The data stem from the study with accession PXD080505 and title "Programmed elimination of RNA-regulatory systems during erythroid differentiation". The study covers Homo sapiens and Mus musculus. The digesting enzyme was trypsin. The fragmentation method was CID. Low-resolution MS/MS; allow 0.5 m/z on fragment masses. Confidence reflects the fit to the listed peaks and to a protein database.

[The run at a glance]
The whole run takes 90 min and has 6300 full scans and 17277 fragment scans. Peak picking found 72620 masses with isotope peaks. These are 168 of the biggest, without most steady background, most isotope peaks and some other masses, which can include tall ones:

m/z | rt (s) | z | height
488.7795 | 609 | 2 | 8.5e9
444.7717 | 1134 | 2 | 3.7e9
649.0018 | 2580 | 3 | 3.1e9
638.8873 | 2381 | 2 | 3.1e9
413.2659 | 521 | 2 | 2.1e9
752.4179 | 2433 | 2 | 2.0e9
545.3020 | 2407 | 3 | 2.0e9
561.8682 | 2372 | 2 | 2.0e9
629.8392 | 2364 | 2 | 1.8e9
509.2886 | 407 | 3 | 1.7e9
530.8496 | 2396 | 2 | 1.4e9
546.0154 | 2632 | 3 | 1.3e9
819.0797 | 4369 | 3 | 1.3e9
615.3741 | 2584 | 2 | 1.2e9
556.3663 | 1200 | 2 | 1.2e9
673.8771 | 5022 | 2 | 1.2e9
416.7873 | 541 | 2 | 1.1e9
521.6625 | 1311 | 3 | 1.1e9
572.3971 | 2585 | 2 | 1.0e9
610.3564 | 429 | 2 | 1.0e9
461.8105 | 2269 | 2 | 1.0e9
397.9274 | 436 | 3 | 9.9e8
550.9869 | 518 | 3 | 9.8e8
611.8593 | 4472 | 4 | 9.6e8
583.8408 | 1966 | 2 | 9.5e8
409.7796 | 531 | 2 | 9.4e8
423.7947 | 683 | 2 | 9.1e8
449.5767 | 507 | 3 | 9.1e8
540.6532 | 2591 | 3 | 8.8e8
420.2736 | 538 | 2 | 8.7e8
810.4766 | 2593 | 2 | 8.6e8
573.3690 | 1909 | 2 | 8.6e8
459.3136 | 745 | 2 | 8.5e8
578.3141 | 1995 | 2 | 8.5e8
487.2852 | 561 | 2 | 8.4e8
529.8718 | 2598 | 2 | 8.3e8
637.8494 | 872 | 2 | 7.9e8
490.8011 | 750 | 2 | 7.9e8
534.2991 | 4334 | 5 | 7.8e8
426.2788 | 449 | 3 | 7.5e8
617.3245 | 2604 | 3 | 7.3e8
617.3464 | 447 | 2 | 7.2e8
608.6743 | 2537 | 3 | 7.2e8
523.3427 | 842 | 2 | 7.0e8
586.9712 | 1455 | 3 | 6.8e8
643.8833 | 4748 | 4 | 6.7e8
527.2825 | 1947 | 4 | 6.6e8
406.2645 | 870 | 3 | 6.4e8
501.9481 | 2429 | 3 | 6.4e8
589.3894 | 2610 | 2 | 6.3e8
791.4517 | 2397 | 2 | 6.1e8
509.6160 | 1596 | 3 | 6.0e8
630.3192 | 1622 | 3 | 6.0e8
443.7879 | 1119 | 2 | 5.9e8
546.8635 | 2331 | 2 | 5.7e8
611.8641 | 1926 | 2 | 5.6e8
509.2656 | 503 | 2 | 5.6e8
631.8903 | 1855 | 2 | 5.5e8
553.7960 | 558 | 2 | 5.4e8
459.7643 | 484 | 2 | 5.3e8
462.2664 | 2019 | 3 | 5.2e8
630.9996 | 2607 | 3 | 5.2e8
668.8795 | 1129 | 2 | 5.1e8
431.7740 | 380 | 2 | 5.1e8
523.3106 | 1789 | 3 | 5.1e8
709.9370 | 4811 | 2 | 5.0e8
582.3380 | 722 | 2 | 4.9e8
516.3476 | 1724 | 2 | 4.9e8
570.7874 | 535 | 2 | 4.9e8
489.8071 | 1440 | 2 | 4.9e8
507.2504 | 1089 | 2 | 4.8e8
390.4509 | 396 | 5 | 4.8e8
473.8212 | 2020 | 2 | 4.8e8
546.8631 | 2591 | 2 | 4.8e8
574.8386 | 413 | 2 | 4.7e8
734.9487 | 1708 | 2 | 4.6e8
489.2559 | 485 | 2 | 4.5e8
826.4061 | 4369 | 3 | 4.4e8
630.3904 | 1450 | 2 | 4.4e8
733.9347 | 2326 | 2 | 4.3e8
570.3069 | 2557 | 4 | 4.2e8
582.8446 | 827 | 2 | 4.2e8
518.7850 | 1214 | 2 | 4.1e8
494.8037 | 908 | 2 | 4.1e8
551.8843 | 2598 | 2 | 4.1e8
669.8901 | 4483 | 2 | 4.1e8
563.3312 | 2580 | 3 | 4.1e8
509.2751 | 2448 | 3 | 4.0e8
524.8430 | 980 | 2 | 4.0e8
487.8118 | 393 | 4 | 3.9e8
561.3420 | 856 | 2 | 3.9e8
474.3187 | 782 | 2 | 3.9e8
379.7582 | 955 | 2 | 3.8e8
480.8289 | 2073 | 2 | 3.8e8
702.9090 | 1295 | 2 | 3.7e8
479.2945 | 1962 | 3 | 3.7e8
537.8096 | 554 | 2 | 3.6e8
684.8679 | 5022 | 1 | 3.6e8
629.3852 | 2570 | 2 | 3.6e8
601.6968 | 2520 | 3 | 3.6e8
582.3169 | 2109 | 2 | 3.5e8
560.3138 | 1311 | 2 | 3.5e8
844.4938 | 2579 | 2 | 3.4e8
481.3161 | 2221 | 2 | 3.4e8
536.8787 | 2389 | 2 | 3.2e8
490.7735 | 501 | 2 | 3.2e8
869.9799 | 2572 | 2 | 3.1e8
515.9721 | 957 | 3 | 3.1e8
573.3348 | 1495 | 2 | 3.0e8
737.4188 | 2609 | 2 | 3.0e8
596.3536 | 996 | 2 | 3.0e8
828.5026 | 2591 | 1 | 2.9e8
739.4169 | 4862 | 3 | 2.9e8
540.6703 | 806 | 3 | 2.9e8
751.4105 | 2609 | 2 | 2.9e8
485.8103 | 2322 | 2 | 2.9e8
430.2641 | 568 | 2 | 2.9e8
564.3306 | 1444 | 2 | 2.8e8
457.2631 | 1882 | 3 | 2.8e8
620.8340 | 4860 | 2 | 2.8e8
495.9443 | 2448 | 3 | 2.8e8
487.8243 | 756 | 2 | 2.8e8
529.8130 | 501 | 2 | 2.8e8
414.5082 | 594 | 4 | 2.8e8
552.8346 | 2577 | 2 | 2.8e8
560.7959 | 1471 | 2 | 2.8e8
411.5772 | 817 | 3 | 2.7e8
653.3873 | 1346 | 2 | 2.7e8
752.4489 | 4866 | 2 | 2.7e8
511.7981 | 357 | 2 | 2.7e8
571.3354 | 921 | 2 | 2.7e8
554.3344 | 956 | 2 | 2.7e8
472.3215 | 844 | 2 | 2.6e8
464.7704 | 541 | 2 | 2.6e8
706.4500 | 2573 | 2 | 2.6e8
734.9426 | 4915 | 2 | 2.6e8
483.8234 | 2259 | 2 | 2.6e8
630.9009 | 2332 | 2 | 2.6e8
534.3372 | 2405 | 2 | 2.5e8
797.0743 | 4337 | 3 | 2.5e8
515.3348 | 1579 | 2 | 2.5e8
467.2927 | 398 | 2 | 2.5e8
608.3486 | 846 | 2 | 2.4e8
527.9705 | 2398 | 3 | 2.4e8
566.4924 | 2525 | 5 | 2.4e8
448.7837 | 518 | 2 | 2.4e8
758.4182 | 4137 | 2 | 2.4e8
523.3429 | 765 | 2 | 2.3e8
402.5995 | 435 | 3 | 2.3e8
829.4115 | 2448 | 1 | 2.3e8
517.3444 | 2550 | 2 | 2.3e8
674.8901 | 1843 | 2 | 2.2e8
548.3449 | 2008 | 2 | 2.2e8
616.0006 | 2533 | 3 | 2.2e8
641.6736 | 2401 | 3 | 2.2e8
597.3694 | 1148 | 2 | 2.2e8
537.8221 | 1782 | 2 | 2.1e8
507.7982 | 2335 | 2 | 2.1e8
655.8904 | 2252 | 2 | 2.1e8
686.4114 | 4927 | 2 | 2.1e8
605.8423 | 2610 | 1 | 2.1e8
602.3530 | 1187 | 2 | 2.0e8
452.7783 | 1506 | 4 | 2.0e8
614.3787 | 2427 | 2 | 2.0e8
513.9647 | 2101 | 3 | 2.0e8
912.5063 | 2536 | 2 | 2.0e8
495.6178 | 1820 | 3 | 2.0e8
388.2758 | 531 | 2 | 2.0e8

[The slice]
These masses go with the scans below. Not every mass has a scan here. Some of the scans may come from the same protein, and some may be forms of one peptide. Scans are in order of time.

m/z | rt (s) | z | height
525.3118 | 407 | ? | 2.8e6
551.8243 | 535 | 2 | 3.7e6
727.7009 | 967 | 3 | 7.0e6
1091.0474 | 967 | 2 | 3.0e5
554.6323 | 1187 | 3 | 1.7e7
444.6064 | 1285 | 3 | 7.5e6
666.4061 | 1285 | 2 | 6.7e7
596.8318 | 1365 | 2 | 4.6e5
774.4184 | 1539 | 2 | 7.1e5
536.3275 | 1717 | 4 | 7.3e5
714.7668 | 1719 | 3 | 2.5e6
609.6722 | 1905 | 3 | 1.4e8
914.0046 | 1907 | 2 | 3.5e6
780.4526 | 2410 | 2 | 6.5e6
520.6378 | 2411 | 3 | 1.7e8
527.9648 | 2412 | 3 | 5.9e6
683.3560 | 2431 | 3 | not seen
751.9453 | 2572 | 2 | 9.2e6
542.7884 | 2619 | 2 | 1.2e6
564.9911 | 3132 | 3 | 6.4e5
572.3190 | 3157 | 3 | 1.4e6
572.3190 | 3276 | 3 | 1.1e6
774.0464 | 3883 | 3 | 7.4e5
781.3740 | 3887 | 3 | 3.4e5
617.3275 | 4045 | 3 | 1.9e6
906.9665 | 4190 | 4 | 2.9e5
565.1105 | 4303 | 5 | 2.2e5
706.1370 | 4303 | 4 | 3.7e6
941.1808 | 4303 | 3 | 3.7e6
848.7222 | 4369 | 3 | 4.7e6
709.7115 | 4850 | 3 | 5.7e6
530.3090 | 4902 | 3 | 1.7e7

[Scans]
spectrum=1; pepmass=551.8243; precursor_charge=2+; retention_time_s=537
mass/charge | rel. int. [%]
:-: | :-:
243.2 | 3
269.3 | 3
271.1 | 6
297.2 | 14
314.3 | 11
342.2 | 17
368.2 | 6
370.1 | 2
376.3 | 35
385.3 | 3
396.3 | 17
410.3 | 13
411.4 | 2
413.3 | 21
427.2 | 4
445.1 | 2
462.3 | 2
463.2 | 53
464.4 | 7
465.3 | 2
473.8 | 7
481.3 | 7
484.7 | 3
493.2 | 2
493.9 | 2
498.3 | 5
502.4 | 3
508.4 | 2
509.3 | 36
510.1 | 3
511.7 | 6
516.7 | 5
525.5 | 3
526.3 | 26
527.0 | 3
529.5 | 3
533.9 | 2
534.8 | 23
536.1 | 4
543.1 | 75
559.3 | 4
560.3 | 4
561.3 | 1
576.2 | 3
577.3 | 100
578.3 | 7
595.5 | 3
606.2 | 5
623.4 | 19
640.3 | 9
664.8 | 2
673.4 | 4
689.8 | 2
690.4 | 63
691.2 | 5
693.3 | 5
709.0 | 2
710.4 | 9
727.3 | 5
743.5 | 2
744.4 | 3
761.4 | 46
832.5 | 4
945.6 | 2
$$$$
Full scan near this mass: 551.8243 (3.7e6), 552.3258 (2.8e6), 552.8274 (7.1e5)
Explained peaks: 376.3 (y1 +K(+229.16)), 463.2 (y2 +S), 577.3 (y3 +N), 690.4 (y4 +L), 761.4 (y5 +A), 832.5 (y6 +A), 473.8 (y7++ +N), 271.1 (b3 +VGN), 342.2 (b4 +A), 413.3 (b5 +A), 526.3 (b6 +L), 640.3 (b7 +N), 727.3 (b8 +S), 559.3 (y3-H2O), 560.3 (y3-NH3), 673.4 (y4-NH3), 743.5 (y5-H2O), 396.3 (b5-NH3), 508.4 (b6-H2O), 509.3 (b6-NH3), 623.4 (b7-NH3), 710.4 (b8-NH3), 243.2 (a3), 314.3 (a4), 498.3 (a6), 543.1 (p-H2O++), 464.4 (y2 isotope), 510.1 (b6-NH3 isotope), 561.3 (y3-NH3 isotope), 578.3 (y3 isotope), 691.2 (y4 isotope)
Leading candidate: VGNAALNSK(+229.16)
How sure: confident, 99%
Other candidates: none
Protein: 5-aminolevulinate synthase, erythroid-specific, mitochondrial (Alas2, P08680)

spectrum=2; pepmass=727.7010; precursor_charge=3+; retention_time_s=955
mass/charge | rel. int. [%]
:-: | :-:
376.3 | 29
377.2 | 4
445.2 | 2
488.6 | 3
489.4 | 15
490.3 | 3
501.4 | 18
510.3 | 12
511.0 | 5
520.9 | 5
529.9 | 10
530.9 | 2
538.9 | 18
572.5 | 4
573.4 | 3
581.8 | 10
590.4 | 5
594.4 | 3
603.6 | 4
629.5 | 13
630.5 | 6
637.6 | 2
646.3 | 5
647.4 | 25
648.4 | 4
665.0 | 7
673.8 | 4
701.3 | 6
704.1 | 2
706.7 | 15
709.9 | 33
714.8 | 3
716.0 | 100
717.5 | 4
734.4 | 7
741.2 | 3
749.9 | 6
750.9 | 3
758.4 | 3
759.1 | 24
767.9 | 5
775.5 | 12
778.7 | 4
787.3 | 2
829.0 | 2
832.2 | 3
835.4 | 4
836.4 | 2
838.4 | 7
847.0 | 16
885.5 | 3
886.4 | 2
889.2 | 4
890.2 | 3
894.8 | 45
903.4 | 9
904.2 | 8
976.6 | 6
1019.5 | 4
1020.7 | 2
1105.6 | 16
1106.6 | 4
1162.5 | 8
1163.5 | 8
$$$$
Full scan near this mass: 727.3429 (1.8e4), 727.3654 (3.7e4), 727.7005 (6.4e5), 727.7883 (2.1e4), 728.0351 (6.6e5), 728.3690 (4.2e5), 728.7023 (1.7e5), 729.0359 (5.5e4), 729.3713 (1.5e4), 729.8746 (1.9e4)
Explained peaks: 376.3 (y1 +K(+229.16)), 489.4 (y2 +L), 590.4 (y3 +T), 647.4 (y4 +G), 734.4 (y5 +S), 1019.5 (y8 +PST), 510.3 (y8++), 538.9 (y9++ +G), 603.6 (y10++ +E), 704.1 (y13++ +GGS), 646.3 (b4), 775.5 (b5 +E), 976.6 (b8 +GGS), 1105.6 (b9 +E), 1162.5 (b10 +G), 581.8 (b10++), 673.8 (b12++ +PS), 847.0 (b16++), 903.4 (b17++ +L), 629.5 (y4-H2O), 717.5 (y5-NH3), 529.9 (y9-H2O++), 758.4 (b5-NH3), 759.1 (b14-H2O++), 894.8 (b17-H2O++), 377.2 (y1 isotope), 490.3 (y2 isotope), 630.5 (y4-H2O isotope), 648.4 (y4 isotope), 1020.7 (y8 isotope), 1106.6 (b9 isotope)
Leading candidate: (+229.16)-C(+57.02)GQAEGGSEGPSTSGTLK(+229.16)
How sure: confident, 99%
Other candidates: none
Protein: Band 3 anion transport protein (Slc4a1, P04919)

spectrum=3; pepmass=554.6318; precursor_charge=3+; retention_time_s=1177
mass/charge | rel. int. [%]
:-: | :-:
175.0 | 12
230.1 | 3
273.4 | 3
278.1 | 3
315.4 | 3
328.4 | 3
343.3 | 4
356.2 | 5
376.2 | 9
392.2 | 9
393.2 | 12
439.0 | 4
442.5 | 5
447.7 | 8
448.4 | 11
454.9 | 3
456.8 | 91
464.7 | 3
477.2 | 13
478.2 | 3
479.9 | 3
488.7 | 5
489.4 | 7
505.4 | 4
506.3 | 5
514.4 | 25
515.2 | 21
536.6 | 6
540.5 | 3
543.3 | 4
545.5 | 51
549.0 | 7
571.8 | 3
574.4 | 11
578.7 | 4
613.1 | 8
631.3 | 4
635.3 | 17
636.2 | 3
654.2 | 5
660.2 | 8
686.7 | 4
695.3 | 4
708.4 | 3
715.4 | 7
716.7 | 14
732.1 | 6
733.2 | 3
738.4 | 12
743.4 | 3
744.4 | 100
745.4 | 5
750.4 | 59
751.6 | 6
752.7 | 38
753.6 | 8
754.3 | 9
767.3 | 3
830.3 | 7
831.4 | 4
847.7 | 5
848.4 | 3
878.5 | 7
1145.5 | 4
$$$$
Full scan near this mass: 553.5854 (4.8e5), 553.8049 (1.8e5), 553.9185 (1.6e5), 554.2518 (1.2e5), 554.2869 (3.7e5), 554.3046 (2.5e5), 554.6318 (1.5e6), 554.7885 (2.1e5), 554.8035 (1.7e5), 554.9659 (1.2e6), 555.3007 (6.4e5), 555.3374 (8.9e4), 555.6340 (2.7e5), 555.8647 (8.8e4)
Explained peaks: 175.0 (y1 +R), 393.2 (y6++), 456.8 (y7++ +Q), 514.4 (y8++ +D), 578.7 (y9++ +E), 660.2 (y10++ +Y), 506.3 (b2 +(+229.16)-IY), 635.3 (b3 +E), 750.4 (b4 +D), 878.5 (b5 +Q), 574.4 (b7++ +IR), 744.4 (b10++ +PQD), 447.7 (y7-H2O++), 636.2 (b3 isotope)
Leading candidate: (+229.16)-IYEDQIRPQDR
How sure: confident, 99%
Other candidates: none
Protein: Band 3 anion transport protein (Slc4a1, P04919)

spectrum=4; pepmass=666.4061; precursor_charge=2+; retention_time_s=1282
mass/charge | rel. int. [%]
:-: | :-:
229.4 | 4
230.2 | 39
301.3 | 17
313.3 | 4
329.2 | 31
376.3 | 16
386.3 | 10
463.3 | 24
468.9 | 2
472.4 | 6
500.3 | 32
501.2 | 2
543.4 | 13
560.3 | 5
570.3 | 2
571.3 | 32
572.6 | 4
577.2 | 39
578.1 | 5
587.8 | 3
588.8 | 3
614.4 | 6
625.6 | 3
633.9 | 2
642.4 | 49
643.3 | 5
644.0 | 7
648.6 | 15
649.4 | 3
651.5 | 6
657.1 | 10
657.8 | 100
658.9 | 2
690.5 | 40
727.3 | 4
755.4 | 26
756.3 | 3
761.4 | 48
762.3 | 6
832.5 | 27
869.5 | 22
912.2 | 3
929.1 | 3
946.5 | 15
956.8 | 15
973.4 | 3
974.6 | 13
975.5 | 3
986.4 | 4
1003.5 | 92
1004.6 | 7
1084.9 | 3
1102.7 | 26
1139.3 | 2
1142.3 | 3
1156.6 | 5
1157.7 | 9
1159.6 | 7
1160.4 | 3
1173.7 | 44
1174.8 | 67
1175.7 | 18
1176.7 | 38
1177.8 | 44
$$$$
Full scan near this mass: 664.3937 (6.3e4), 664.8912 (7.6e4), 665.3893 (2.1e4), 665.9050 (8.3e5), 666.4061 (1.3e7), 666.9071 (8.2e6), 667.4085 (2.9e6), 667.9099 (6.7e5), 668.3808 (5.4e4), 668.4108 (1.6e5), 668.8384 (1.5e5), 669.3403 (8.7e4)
Compared with scan 1, this peptide measures about 229.16 Da heavier. Shared peaks include that scan's y1, y2, y3, y4, y5 and y6. Moved by the same mass: scan 1's b3 to 500.3, b4 to 571.3, b5 to 642.4, b6 to 755.4, b7 to 869.5.
Explained peaks: 376.3 (y1 +K(+229.16)), 463.3 (y2 +S), 577.2 (y3 +N), 690.5 (y4 +L), 761.4 (y5 +A), 832.5 (y6 +A), 946.5 (y7 +N), 1003.5 (y8 +G), 329.2 (b1 +(+229.16)-V), 386.3 (b2 +G), 500.3 (b3 +N), 571.3 (b4 +A), 642.4 (b5 +A), 755.4 (b6 +L), 869.5 (b7 +N), 560.3 (y3-NH3), 301.3 (a1), 472.4 (a3), 543.4 (a4), 614.4 (a5), 657.8 (p-H2O++), 501.2 (b3 isotope), 578.1 (y3 isotope), 643.3 (b5 isotope), 756.3 (b6 isotope), 762.3 (y5 isotope), 1004.6 (y8 isotope)
Leading candidate: (+229.16)-VGNAALNSK(+229.16)
How sure: confident, 99%
Other candidates: none
Protein: 5-aminolevulinate synthase, erythroid-specific, mitochondrial (Alas2, P08680)

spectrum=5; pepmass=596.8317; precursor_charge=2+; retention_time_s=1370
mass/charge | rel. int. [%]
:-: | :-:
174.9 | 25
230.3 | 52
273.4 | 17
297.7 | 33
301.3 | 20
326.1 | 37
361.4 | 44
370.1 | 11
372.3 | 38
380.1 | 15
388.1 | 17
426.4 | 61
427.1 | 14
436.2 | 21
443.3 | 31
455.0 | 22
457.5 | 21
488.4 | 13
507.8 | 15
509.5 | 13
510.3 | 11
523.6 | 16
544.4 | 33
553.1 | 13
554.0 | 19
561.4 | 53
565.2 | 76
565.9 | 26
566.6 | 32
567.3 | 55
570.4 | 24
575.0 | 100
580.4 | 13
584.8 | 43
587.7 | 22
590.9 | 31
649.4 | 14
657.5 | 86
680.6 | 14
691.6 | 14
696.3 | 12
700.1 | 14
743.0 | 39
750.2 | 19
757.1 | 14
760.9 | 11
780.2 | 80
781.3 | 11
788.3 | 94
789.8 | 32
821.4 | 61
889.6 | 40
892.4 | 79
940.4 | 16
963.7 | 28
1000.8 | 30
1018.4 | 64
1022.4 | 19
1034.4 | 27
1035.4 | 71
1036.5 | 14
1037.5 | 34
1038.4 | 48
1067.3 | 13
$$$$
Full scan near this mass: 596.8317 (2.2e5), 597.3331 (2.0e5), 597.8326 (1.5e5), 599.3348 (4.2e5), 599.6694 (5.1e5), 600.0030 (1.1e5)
Explained peaks: 649.4 (y5), 750.2 (y6 +T), 821.4 (y7 +A), 892.4 (y8 +A), 301.3 (b1 +(+229.16)-A), 372.3 (b2 +A), 443.3 (b3 +A), 544.4 (b4 +T), 657.5 (b5 +L), 788.3 (b6 +M), 889.6 (b7 +T), 1018.4 (b8 +E), 273.4 (a1), 587.7 (p-H2O++)
Leading candidate: (+229.16)-AAATLMTER
How sure: confident, 99%
Other candidates: none
Protein: Band 3 anion transport protein (Slc4a1, P04919)

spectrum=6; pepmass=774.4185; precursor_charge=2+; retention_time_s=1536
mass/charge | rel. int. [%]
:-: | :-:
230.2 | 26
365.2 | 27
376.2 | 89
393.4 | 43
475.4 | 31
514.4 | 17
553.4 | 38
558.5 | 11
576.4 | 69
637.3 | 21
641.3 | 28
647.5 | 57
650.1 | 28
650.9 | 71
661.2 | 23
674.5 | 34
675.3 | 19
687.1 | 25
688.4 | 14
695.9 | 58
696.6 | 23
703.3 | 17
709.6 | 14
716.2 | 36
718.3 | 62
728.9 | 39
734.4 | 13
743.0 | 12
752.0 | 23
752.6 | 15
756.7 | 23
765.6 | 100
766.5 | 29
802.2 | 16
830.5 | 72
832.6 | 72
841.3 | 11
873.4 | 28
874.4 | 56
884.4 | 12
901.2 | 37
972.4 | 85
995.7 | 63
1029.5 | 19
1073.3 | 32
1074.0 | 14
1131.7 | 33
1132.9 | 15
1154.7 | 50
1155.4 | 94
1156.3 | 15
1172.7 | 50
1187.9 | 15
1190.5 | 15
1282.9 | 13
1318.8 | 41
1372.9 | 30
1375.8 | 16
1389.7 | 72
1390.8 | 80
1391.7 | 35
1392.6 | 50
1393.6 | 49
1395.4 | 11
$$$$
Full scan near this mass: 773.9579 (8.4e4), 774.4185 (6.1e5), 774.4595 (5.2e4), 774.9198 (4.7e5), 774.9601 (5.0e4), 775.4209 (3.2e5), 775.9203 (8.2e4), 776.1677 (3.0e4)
Explained peaks: 376.2 (y1 +K(+229.16)), 475.4 (y2 +V), 576.4 (y3 +T), 647.5 (y4 +A), 718.3 (y5 +A), 832.6 (y6 +N), 995.7 (y7 +Y), 1155.4 (y8 +C(+57.02)), 393.4 (b1 +(+229.16)-Y), 553.4 (b2 +C(+57.02)), 716.2 (b3 +Y), 830.5 (b4 +N), 901.2 (b5 +A), 972.4 (b6 +A), 1172.7 (b8 +TV), 558.5 (y3-H2O), 884.4 (b5-NH3), 365.2 (a1), 688.4 (a3), 873.4 (a5), 765.6 (p-H2O++), 1156.3 (y8 isotope)
Leading candidate: (+229.16)-YC(+57.02)YNAATVK(+229.16)
How sure: confident, 99%
Other candidates: none
Protein: Inhibitor of Bruton tyrosine kinase (Ibtk, Q6ZPR6)

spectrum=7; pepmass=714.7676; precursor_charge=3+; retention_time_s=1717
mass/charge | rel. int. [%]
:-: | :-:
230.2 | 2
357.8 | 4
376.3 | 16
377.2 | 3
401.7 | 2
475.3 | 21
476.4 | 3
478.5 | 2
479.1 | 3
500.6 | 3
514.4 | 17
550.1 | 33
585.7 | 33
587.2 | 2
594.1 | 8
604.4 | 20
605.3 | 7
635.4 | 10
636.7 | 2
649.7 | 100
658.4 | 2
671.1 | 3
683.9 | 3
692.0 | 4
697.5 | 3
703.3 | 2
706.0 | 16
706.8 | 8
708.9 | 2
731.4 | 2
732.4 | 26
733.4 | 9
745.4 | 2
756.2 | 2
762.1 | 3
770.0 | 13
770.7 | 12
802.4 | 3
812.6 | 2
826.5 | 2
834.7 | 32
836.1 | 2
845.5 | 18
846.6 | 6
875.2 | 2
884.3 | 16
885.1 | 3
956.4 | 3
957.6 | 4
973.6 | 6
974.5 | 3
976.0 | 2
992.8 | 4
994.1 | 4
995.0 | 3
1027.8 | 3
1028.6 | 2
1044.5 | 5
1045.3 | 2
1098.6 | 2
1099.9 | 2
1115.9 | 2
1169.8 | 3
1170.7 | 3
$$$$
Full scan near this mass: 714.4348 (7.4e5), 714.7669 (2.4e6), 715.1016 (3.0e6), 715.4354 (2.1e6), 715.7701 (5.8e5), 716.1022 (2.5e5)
Explained peaks: 376.3 (y1 +K(+229.16)), 475.3 (y2 +V), 604.4 (y3 +E), 732.4 (y4 +Q), 845.5 (y5 +I), 973.6 (y6 +Q), 1044.5 (y7 +A), 745.4 (b3 +(+229.16)-K(+229.16)AS), 802.4 (b4 +G), 514.4 (b7++ +PGA), 1098.6 (b8 +A), 550.1 (b8++), 585.7 (b9++ +A), 649.7 (b10++ +Q), 706.0 (b11++ +I), 770.0 (b12++ +Q), 834.7 (b13++ +E), 884.3 (b14++ +V), 377.2 (y1 isotope), 476.4 (y2 isotope), 605.3 (y3 isotope), 733.4 (y4 isotope), 846.6 (y5 isotope), 974.5 (y6 isotope), 1045.3 (y7 isotope)
Leading candidate: (+229.16)-K(+229.16)ASGPGAAAQIQEVK(+229.16)
How sure: confident, 99%
Other candidates: none
Protein: Band 3 anion transport protein (Slc4a1, P04919)

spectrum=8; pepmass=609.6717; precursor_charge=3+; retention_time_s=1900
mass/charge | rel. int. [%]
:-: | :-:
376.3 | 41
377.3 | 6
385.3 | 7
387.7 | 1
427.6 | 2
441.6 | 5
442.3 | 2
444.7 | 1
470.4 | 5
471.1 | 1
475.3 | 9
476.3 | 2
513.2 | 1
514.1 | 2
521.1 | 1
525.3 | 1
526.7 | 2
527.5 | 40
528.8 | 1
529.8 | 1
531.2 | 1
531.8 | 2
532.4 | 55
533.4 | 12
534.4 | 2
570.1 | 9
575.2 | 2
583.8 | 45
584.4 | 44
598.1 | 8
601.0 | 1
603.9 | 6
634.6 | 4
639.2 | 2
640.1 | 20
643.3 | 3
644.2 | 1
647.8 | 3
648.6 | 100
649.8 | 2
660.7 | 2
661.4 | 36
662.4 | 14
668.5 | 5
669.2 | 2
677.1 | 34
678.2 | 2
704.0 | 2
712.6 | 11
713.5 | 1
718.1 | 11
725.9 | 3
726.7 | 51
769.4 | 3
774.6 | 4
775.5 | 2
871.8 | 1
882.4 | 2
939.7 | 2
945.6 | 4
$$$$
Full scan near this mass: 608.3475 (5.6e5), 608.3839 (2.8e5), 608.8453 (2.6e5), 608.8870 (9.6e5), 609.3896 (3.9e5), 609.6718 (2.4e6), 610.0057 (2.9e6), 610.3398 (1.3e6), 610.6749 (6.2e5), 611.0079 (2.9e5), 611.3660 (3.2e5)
Explained peaks: 376.3 (y1 +K(+229.16)), 475.3 (y2 +V), 532.4 (y3 +G), 661.4 (y4 +E), 774.6 (y5 +L), 945.6 (y7 +GN), 769.4 (b5), 385.3 (b5++), 470.4 (b7++ +LG), 527.5 (b8++ +N), 583.8 (b9++ +L), 648.6 (b10++ +E), 677.1 (b11++ +G), 726.7 (b12++ +V), 640.1 (b10-NH3++), 377.3 (y1 isotope), 476.3 (y2 isotope), 533.4 (y3 isotope), 662.4 (y4 isotope), 775.5 (y5 isotope)
Leading candidate: (+229.16)-SHAEDLGNLEGVK(+229.16)
How sure: confident, 99%
Other candidates: none
Protein: Band 3 anion transport protein (Slc4a1, P04919)

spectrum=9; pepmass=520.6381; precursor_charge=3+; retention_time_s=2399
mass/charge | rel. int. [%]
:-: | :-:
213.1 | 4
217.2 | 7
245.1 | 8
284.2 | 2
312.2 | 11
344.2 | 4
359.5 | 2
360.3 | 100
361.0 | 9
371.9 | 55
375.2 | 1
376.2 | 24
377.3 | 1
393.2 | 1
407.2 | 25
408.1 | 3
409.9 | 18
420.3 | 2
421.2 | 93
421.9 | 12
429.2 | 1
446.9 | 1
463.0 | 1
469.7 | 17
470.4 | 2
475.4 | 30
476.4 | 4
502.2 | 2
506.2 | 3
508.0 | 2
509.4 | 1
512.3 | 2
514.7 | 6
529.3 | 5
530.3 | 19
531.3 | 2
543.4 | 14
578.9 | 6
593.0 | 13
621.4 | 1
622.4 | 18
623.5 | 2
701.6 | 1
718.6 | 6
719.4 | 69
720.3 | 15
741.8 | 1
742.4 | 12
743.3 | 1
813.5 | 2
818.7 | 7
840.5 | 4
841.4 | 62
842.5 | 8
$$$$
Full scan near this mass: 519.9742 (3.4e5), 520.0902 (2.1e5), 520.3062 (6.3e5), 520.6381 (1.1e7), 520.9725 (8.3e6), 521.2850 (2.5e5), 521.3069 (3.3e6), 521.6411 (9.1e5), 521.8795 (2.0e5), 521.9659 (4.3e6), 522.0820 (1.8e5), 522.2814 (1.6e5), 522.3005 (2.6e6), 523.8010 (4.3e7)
Explained peaks: 376.2 (y1 +K(+229.16)), 475.4 (y2 +V), 622.4 (y3 +F), 719.4 (y4 +P), 360.3 (y4++), 409.9 (y5++ +V), 530.3 (b2 +(+229.16)-YH), 742.4 (b4 +PD), 371.9 (b4++), 841.4 (b5 +V), 421.2 (b5++), 469.7 (b6++ +P), 543.4 (b7++ +F), 593.0 (b8++ +V), 512.3 (b2-H2O), 514.7 (p-H2O+++), 377.3 (y1 isotope), 476.4 (y2 isotope), 531.3 (b2 isotope), 623.5 (y3 isotope), 720.3 (y4 isotope), 743.3 (b4 isotope), 842.5 (b5 isotope)
Leading candidate: (+229.16)-YHPDVPFVK(+229.16)
How sure: confident, 99%
Other candidates: none
Protein: Band 3 anion transport protein (Slc4a1, P04919)

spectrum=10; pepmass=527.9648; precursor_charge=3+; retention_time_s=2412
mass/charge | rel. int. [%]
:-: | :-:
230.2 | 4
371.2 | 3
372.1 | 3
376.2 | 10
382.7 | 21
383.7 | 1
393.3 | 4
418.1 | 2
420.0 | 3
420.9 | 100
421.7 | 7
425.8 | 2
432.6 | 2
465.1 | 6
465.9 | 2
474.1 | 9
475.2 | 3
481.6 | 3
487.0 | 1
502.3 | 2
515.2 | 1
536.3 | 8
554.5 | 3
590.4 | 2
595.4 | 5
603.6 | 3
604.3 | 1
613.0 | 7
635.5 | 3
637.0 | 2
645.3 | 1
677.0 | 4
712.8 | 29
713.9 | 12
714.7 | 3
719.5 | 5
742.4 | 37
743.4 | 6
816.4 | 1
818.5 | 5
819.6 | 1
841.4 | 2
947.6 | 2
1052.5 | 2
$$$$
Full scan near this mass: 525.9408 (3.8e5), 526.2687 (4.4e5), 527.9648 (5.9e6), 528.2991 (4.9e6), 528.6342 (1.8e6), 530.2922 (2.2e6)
Explained peaks: 376.2 (y1 +K(+229.16)), 719.5 (y4 +PFV), 818.5 (y5 +V), 393.3 (b1 +(+229.16)-Y), 382.7 (b4++ +HPD(+21.98)), 554.5 (b7++ +VPF), 819.6 (y5 isotope)
Leading candidate: (+229.16)-YHPDVPFVK(+229.16) with a sodium ion in place of a proton (+21.982 Da); the site is not settled
How sure: possible, 40%
Other candidates: none
Protein: Band 3 anion transport protein (Slc4a1, P04919), if the peptide is right

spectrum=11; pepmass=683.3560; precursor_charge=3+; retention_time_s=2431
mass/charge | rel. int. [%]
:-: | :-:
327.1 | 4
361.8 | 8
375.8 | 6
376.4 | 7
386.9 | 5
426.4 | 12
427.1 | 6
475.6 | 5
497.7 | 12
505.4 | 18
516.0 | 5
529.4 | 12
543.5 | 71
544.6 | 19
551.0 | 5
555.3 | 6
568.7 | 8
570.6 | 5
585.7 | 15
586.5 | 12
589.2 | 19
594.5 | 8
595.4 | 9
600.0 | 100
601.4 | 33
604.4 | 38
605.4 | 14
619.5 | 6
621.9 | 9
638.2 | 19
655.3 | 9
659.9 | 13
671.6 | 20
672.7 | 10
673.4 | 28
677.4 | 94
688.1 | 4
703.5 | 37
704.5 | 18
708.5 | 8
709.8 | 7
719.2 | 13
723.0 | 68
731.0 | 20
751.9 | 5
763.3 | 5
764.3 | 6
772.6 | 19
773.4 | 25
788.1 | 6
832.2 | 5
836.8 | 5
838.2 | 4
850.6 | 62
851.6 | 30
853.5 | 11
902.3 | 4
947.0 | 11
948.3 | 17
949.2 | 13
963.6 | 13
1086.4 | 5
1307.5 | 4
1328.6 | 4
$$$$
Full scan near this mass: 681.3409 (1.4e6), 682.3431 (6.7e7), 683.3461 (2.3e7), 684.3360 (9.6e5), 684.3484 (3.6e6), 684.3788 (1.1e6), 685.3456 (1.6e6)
Explained peaks: 376.4 (y1 +K(+229.16)), 505.4 (y2 +E), 604.4 (y3 +V), 703.5 (y4 +V), 850.6 (y5 +F), 963.6 (y6 +L), 551.0 (y7++ +H), 568.7 (y13+++), 589.2 (b3 +(+229.16)-DED), 948.3 (b7), 543.5 (b8++ +H), 600.0 (b9++ +L), 673.4 (b10++ +F), 723.0 (b11++ +V), 772.6 (b12++ +V), 836.8 (b13++ +E), 621.9 (y8-H2O++), 677.4 (p-H2O+++), 605.4 (y3 isotope), 704.5 (y4 isotope), 851.6 (y5 isotope), 949.2 (b7 isotope)
Leading candidate: (+229.16)-DEDAAGC(+57.02)HLFVVEK(+229.16)
How sure: confident, 99%
Other candidates: none
Protein: Inhibitor of Bruton tyrosine kinase (Ibtk, Q6ZPR6)

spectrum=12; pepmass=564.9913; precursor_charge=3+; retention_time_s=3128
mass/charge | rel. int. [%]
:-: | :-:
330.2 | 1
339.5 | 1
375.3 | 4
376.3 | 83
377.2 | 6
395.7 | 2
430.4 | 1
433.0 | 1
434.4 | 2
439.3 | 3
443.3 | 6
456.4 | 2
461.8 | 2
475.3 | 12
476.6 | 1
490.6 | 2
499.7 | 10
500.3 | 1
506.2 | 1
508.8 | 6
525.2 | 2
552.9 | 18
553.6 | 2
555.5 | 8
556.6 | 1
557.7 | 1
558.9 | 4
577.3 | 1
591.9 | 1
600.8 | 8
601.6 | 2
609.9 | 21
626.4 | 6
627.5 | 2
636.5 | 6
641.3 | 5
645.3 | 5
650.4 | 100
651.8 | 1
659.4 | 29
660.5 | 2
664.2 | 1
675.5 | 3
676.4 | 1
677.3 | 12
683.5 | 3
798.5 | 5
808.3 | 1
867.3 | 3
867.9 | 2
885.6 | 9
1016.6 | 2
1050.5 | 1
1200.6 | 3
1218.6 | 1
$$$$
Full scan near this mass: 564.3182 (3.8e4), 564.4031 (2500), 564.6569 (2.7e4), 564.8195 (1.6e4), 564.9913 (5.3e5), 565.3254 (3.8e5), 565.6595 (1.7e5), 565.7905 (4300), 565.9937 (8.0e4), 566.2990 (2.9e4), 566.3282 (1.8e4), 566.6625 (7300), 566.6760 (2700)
Explained peaks: 376.3 (y1 +K(+229.16)), 475.3 (y2 +V), 677.3 (y4 +DS), 555.5 (b3 +(+229.16)-ILV), 626.4 (b4 +A), 683.5 (b5 +G), 798.5 (b6 +D), 885.6 (b7 +S), 443.3 (b7++), 508.8 (b8++ +M), 609.9 (b10++ +DS), 434.4 (b7-H2O++), 499.7 (b8-H2O++), 1200.6 (b10-H2O), 600.8 (b10-H2O++), 650.4 (b11-H2O++), 659.4 (b11++ or y4-H2O), 377.2 (y1 isotope), 556.6 (b3 isotope), 627.5 (b4 isotope)
Leading candidate: (+229.16)-ILVAGDSMDSVK(+229.16)
How sure: confident, 99%
Other candidates: none
Protein: AP-2 complex subunit alpha-1 (Ap2a1, P17426)

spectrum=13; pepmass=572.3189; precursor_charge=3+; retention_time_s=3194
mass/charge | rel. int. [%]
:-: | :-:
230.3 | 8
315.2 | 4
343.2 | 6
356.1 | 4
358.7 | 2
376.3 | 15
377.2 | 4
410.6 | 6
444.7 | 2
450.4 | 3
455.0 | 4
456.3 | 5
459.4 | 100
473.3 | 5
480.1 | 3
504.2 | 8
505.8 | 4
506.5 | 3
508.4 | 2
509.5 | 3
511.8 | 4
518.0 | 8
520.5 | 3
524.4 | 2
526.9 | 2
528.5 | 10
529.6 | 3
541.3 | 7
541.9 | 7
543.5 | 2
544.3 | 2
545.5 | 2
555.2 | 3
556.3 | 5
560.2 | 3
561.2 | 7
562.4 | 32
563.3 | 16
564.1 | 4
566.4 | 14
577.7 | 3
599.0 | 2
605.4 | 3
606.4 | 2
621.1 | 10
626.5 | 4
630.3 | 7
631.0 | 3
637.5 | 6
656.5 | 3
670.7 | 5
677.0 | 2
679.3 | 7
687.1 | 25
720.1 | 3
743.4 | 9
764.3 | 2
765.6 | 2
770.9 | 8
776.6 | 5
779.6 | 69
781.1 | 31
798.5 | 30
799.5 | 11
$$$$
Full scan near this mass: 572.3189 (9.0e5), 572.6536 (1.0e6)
Explained peaks: none made
Leading candidate: unknown

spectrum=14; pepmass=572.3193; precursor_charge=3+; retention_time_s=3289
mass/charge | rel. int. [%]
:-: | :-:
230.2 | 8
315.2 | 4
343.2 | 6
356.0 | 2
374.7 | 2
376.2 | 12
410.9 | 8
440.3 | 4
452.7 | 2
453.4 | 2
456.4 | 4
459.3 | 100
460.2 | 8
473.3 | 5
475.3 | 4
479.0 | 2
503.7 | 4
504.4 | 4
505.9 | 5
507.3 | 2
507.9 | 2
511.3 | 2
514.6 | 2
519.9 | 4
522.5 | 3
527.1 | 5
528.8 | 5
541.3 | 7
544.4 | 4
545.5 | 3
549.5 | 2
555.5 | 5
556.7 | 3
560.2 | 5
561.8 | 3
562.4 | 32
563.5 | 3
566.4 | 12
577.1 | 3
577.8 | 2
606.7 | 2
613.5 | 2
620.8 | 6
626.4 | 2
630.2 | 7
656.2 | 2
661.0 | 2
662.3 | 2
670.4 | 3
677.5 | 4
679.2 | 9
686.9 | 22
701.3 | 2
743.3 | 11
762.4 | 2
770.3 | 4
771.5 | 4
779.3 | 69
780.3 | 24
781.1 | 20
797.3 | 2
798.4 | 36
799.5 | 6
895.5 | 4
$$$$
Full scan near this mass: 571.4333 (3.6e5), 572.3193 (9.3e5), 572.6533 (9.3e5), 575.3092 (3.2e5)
Relative to scan 12, this peptide measures about 21.98 Da heavier. Shared peaks include that scan's b3, b4, y1, y2 and y4.
Explained peaks: 376.2 (y1 +K(+229.16)), 475.3 (y2 +V), 562.4 (y3 +S), 677.5 (y4 +D), 895.5 (y6 +SM), 686.9 (y11++), 343.2 (b1 +(+229.16)-I), 456.4 (b2 +L), 555.5 (b3 +V), 626.4 (b4 +A), 566.4 (p-H2O+++), 563.5 (y3 isotope)
Leading candidate: (+229.16)-ILVAGDSMDSVK(+229.16), carrying a sodium ion in place of a proton (+21.982 Da) at an undetermined site
How sure: probable, 90%
Other candidates: none
Protein: AP-2 complex subunit alpha-1 (Ap2a1, P17426)

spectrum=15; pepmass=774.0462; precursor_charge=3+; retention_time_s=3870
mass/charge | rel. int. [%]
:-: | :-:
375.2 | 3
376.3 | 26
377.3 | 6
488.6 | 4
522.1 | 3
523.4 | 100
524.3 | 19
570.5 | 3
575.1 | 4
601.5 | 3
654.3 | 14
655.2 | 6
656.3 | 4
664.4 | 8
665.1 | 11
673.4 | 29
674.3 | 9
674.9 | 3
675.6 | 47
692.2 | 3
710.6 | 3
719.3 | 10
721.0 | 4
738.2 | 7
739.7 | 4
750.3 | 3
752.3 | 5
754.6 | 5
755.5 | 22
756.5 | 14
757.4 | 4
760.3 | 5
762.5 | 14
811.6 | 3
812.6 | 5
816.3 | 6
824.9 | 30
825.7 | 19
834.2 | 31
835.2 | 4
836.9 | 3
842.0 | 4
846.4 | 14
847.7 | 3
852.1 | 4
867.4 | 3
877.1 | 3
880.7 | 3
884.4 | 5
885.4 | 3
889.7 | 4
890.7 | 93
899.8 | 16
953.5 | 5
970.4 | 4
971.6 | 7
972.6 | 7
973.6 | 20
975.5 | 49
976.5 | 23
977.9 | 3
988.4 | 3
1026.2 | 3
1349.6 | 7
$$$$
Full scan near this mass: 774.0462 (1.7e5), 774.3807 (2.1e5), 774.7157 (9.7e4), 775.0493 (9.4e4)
Explained peaks: 376.3 (y1 +K(+229.16)), 523.4 (y2 +F), 654.3 (y3 +M), 755.5 (y4 +T), 884.4 (y5 +E), 971.6 (y6 +S), 673.4 (y9++ +PNY), 846.4 (b5), 975.5 (b6 +E), 1349.6 (b9 +PNY), 675.6 (b9++), 719.3 (b10++ +S), 834.2 (b12++ +ET), 899.8 (b13++ +M), 953.5 (y6-H2O), 664.4 (y9-H2O++), 824.9 (b12-H2O++), 890.7 (b13-H2O++), 377.3 (y1 isotope), 524.3 (y2 isotope), 655.2 (y3 isotope), 756.5 (y4 isotope), 885.4 (y5 isotope), 976.5 (b6 isotope)
Leading candidate: (+229.16)-EEINMEPNYSETMFK(+229.16)
How sure: confident, 99%
Other candidates: none
Protein: Inhibitor of Bruton tyrosine kinase (Ibtk, Q6ZPR6)

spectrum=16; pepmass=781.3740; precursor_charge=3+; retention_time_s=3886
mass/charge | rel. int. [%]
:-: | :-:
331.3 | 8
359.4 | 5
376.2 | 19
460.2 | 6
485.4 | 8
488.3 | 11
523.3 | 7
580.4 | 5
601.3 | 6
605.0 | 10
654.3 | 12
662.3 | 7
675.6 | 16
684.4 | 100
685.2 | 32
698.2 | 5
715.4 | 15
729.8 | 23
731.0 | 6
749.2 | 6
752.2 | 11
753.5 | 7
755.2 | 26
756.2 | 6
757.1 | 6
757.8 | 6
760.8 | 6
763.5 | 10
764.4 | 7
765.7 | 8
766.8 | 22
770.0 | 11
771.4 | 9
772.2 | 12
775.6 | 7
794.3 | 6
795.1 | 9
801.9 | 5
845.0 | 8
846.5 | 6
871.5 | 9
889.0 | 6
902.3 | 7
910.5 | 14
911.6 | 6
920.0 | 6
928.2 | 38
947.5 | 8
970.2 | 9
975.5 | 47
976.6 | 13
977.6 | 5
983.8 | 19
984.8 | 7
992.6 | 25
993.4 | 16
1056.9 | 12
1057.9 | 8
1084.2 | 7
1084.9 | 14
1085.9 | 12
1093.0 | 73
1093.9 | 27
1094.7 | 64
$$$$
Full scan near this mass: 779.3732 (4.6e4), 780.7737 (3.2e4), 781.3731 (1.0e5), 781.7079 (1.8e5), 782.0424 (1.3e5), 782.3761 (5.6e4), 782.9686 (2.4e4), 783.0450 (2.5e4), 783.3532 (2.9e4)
Explained peaks: none made
Leading candidate: none found

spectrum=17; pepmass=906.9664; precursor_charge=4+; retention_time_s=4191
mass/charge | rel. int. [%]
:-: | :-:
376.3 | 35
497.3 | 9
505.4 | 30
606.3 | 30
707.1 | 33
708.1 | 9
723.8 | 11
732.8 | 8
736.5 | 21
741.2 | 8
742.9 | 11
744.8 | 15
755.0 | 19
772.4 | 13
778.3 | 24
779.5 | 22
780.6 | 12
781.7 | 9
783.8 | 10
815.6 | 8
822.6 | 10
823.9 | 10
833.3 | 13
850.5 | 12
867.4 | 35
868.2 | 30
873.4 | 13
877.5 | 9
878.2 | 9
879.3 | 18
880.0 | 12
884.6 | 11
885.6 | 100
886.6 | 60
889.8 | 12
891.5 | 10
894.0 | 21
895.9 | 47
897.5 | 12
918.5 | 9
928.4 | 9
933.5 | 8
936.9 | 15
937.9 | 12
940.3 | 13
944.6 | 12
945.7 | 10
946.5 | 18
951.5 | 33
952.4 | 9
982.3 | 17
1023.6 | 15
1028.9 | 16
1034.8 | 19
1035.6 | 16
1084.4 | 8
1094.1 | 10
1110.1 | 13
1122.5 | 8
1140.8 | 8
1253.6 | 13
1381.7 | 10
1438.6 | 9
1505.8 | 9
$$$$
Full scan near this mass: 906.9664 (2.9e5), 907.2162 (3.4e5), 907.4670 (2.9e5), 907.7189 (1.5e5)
Explained peaks: 376.3 (y1 +K(+229.16)), 505.4 (y2 +E), 606.3 (y3 +T), 707.1 (y4 +T), 778.3 (y5 +A), 755.0 (y13++), 895.9 (y16++ +PLA), 1094.1 (y20++), 772.4 (b8), 885.6 (b9 +I), 982.3 (b10 +P), 1140.8 (b12 +SA), 1253.6 (b13 +L), 1381.7 (b14 +Q), 1438.6 (b15 +G), 1023.6 (b21++), 918.5 (b19++ or y7-H2O), 1122.5 (y21++ or b12-H2O), 708.1 (y4 isotope), 886.6 (b9 isotope)
Leading candidate: VSLGDTAQIPSALQGPQATPLAASDPSDSAATTEK(+229.16)
How sure: probable, 90%
Other candidates: none
Protein: Partner of Y14 and mago (Pym1, Q8CHP5)

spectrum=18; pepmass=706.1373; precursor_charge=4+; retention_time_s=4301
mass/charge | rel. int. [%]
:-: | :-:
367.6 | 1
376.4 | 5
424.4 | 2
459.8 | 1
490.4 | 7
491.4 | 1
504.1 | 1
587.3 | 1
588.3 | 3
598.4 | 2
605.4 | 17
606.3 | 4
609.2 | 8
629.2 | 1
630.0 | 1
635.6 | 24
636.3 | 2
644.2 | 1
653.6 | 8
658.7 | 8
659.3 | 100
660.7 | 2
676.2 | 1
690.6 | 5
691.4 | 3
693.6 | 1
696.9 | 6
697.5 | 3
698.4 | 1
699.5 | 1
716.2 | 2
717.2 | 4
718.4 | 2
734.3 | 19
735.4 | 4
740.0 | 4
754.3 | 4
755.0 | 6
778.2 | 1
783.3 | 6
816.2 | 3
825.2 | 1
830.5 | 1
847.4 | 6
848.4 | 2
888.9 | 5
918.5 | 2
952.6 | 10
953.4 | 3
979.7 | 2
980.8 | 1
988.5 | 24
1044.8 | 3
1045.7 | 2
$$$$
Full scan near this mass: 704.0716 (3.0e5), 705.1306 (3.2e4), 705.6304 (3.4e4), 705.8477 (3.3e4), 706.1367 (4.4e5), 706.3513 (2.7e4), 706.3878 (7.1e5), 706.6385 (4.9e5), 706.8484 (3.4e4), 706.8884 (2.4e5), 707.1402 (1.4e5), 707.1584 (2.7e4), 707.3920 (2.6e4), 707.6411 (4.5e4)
Explained peaks: 376.4 (y1 +K(+229.16)), 490.4 (y2 +N), 605.4 (y3 +D), 734.3 (y4 +E), 847.4 (y5 +L), 424.4 (y5++), 918.5 (y6 +A), 609.2 (b10++), 690.6 (b11++ +Y), 952.6 (b16++), 659.3 (b17+++ +A), 1044.8 (b18++ +L), 588.3 (y3-NH3), 988.5 (b17++ or b8-H2O), 491.4 (y2 isotope), 606.3 (y3 isotope), 735.4 (y4 isotope), 848.4 (y5 isotope)
Leading candidate: (+229.16)-AGILDLGHPIYQGPNQALEDNK(+229.16)
How sure: confident, 99%
Other candidates: none
Protein: 2'-5'-oligoadenylate synthase 3 (Oas3, Q8VI93)

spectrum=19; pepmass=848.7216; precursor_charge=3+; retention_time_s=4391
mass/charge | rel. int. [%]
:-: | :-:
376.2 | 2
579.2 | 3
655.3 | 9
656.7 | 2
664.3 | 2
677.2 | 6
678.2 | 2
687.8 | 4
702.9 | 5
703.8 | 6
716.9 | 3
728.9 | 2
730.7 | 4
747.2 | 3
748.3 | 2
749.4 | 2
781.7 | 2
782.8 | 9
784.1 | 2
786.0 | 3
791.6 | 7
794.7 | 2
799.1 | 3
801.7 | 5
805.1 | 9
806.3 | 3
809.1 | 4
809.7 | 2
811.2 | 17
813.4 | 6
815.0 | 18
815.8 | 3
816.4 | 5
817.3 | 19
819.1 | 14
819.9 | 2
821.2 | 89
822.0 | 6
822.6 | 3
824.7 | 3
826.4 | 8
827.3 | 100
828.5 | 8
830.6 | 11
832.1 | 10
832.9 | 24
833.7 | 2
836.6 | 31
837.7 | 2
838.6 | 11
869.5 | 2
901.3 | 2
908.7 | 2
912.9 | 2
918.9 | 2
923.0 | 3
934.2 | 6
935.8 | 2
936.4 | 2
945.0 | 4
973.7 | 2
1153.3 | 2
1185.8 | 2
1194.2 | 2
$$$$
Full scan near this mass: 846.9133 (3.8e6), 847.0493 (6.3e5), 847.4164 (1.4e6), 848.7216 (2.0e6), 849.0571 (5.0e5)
Explained peaks: none made
Leading candidate: unidentified

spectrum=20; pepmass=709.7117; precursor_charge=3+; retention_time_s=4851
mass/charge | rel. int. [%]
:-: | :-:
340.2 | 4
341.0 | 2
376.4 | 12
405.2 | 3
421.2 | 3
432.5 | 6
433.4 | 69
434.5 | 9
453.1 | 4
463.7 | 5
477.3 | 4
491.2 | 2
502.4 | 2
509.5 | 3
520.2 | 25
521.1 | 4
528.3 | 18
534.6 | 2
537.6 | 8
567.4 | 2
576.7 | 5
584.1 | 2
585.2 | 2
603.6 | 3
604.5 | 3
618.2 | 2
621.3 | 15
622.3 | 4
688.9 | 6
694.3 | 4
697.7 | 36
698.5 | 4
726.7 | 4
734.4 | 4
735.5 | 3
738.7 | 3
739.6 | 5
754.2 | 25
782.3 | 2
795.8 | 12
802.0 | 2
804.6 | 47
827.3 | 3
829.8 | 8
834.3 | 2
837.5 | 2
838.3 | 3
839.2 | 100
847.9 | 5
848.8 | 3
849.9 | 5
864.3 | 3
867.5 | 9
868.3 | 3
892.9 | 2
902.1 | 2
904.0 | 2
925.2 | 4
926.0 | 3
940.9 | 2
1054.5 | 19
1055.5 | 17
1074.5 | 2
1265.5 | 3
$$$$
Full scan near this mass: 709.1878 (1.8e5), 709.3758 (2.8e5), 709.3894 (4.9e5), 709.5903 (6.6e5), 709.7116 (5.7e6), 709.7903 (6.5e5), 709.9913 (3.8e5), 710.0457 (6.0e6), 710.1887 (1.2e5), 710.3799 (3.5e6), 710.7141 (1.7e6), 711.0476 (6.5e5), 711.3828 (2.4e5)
Explained peaks: 376.4 (y1 +K(+229.16)), 433.4 (y2 +G), 520.2 (y3 +S), 621.3 (y4 +T), 734.4 (y5 +L), 537.6 (y8++ +PLE), 1054.5 (b6), 697.7 (b9++ +PLE), 754.2 (b10++ +L), 804.6 (b11++ +T), 502.4 (y3-H2O), 839.2 (b12-H2O++), 867.5 (b13-H2O++), 434.5 (y2 isotope), 521.1 (y3 isotope), 622.3 (y4 isotope)
Leading candidate: (+229.16)-SYQMWEPLELTSGK(+229.16)
How sure: confident, 99%
Other candidates: none
Protein: Arylamine N-acetyltransferase 2 (Nat2, P50295) (or a close relative)

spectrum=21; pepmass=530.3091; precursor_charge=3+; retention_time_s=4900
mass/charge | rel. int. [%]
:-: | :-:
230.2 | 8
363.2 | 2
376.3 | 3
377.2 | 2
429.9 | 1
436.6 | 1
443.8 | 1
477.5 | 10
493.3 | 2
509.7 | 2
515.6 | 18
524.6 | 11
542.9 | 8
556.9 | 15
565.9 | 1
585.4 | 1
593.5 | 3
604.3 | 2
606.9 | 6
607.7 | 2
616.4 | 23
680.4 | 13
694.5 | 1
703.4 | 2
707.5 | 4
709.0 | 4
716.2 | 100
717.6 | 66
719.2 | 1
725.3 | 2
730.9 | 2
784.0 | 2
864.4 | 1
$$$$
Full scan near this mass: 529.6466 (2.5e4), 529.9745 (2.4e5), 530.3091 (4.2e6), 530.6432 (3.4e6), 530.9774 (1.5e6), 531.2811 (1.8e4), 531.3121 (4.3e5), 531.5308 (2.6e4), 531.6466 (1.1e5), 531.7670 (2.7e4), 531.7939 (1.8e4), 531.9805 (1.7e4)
Explained peaks: 376.3 (y1 +K(+229.16)), 477.5 (y2 +T), 363.2 (y4++ +PE(+21.98)), 493.3 (y6++ +LF), 606.9 (y8++ +IN), 604.3 (b3 +(+229.16)-FIN), 717.6 (b4 +L), 556.9 (b7++ +FPE(+21.98)), 707.5 (y4-H2O), 524.6 (p-H2O+++)
Leading candidate: (+229.16)-FINLFPETK(+229.16) with a sodium ion in place of a proton (+21.982 Da) (unlocalised)
How sure: probable, 90%
Other candidates: none
Protein: AP-2 complex subunit alpha-1 (Ap2a1, P17426)

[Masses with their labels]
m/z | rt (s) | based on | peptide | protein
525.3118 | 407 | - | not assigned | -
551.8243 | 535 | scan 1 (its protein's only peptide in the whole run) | VGNAALNSK(+229.16) | Alas2 (rests on one peptide)
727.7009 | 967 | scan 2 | (+229.16)-C(+57.02)GQAEGGSEGPSTSGTLK(+229.16) | Slc4a1
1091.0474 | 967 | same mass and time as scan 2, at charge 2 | (+229.16)-C(+57.02)GQAEGGSEGPSTSGTLK(+229.16) | Slc4a1
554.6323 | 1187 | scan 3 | (+229.16)-IYEDQIRPQDR | Slc4a1
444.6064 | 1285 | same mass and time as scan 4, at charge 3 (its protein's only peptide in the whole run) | (+229.16)-VGNAALNSK(+229.16) | Alas2 (rests on one peptide)
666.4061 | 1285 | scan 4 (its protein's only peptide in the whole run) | (+229.16)-VGNAALNSK(+229.16) | Alas2 (rests on one peptide)
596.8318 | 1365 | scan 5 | (+229.16)-AAATLMTER | Slc4a1
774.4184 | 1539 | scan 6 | (+229.16)-YC(+57.02)YNAATVK(+229.16) | Ibtk
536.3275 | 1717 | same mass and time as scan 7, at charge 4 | (+229.16)-K(+229.16)ASGPGAAAQIQEVK(+229.16) | Slc4a1
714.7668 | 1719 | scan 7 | (+229.16)-K(+229.16)ASGPGAAAQIQEVK(+229.16) | Slc4a1
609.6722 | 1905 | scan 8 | (+229.16)-SHAEDLGNLEGVK(+229.16) | Slc4a1
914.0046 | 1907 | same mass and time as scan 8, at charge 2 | (+229.16)-SHAEDLGNLEGVK(+229.16) | Slc4a1
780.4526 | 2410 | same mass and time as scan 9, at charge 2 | (+229.16)-YHPDVPFVK(+229.16) | Slc4a1
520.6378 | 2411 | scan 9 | (+229.16)-YHPDVPFVK(+229.16) | Slc4a1
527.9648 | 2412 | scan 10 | (+229.16)-YHPDVPFVK(+229.16), carrying a sodium ion in place of a proton (+21.982 Da) at an undetermined site (only a guess) | Slc4a1, if the peptide is right
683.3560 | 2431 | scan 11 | (+229.16)-DEDAAGC(+57.02)HLFVVEK(+229.16) | Ibtk
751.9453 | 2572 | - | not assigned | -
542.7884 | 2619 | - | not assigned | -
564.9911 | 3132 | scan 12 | (+229.16)-ILVAGDSMDSVK(+229.16) | Ap2a1
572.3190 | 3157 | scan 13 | not assigned | -
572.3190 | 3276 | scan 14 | (+229.16)-ILVAGDSMDSVK(+229.16) and a sodium ion in place of a proton (+21.982 Da), position not fixed by the fragments | Ap2a1
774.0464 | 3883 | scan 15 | (+229.16)-EEINMEPNYSETMFK(+229.16) | Ibtk
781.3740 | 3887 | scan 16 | not assigned | -
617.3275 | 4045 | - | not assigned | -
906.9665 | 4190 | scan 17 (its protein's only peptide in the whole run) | VSLGDTAQIPSALQGPQATPLAASDPSDSAATTEK(+229.16) | Pym1 (rests on one peptide)
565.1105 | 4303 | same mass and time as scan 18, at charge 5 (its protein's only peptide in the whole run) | (+229.16)-AGILDLGHPIYQGPNQALEDNK(+229.16) | Oas3 (rests on one peptide)
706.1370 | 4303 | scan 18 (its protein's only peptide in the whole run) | (+229.16)-AGILDLGHPIYQGPNQALEDNK(+229.16) | Oas3 (rests on one peptide)
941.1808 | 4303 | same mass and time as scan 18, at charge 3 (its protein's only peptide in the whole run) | (+229.16)-AGILDLGHPIYQGPNQALEDNK(+229.16) | Oas3 (rests on one peptide)
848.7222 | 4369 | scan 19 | not assigned | -
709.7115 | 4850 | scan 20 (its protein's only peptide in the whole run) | (+229.16)-SYQMWEPLELTSGK(+229.16) | Nat2 (or a close relative) (rests on one peptide)
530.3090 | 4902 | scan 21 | (+229.16)-FINLFPETK(+229.16), carrying a sodium ion in place of a proton (+21.982 Da) at an undetermined site | Ap2a1

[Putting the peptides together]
- Scans 2, 3, 5, 7, 8 and 9: 6 peptides of Band 3 anion transport protein (Slc4a1, P04919). These scans cover residues 154-164, 176-188, 215-232, 297-305, 761-775 and 836-844 of its 929 residues. Scan 10 may belong here too.
- Scans 6, 11 and 15: 3 peptides of Inhibitor of Bruton tyrosine kinase (Ibtk, Q6ZPR6). These scans cover residues 40-48, 610-623 and 963-977 of its 1352 residues.
- Scans 12, 14 and 21: 2 peptides of AP-2 complex subunit alpha-1 (Ap2a1, P17426). These scans cover residues 154-165 and 548-556 of its 977 residues.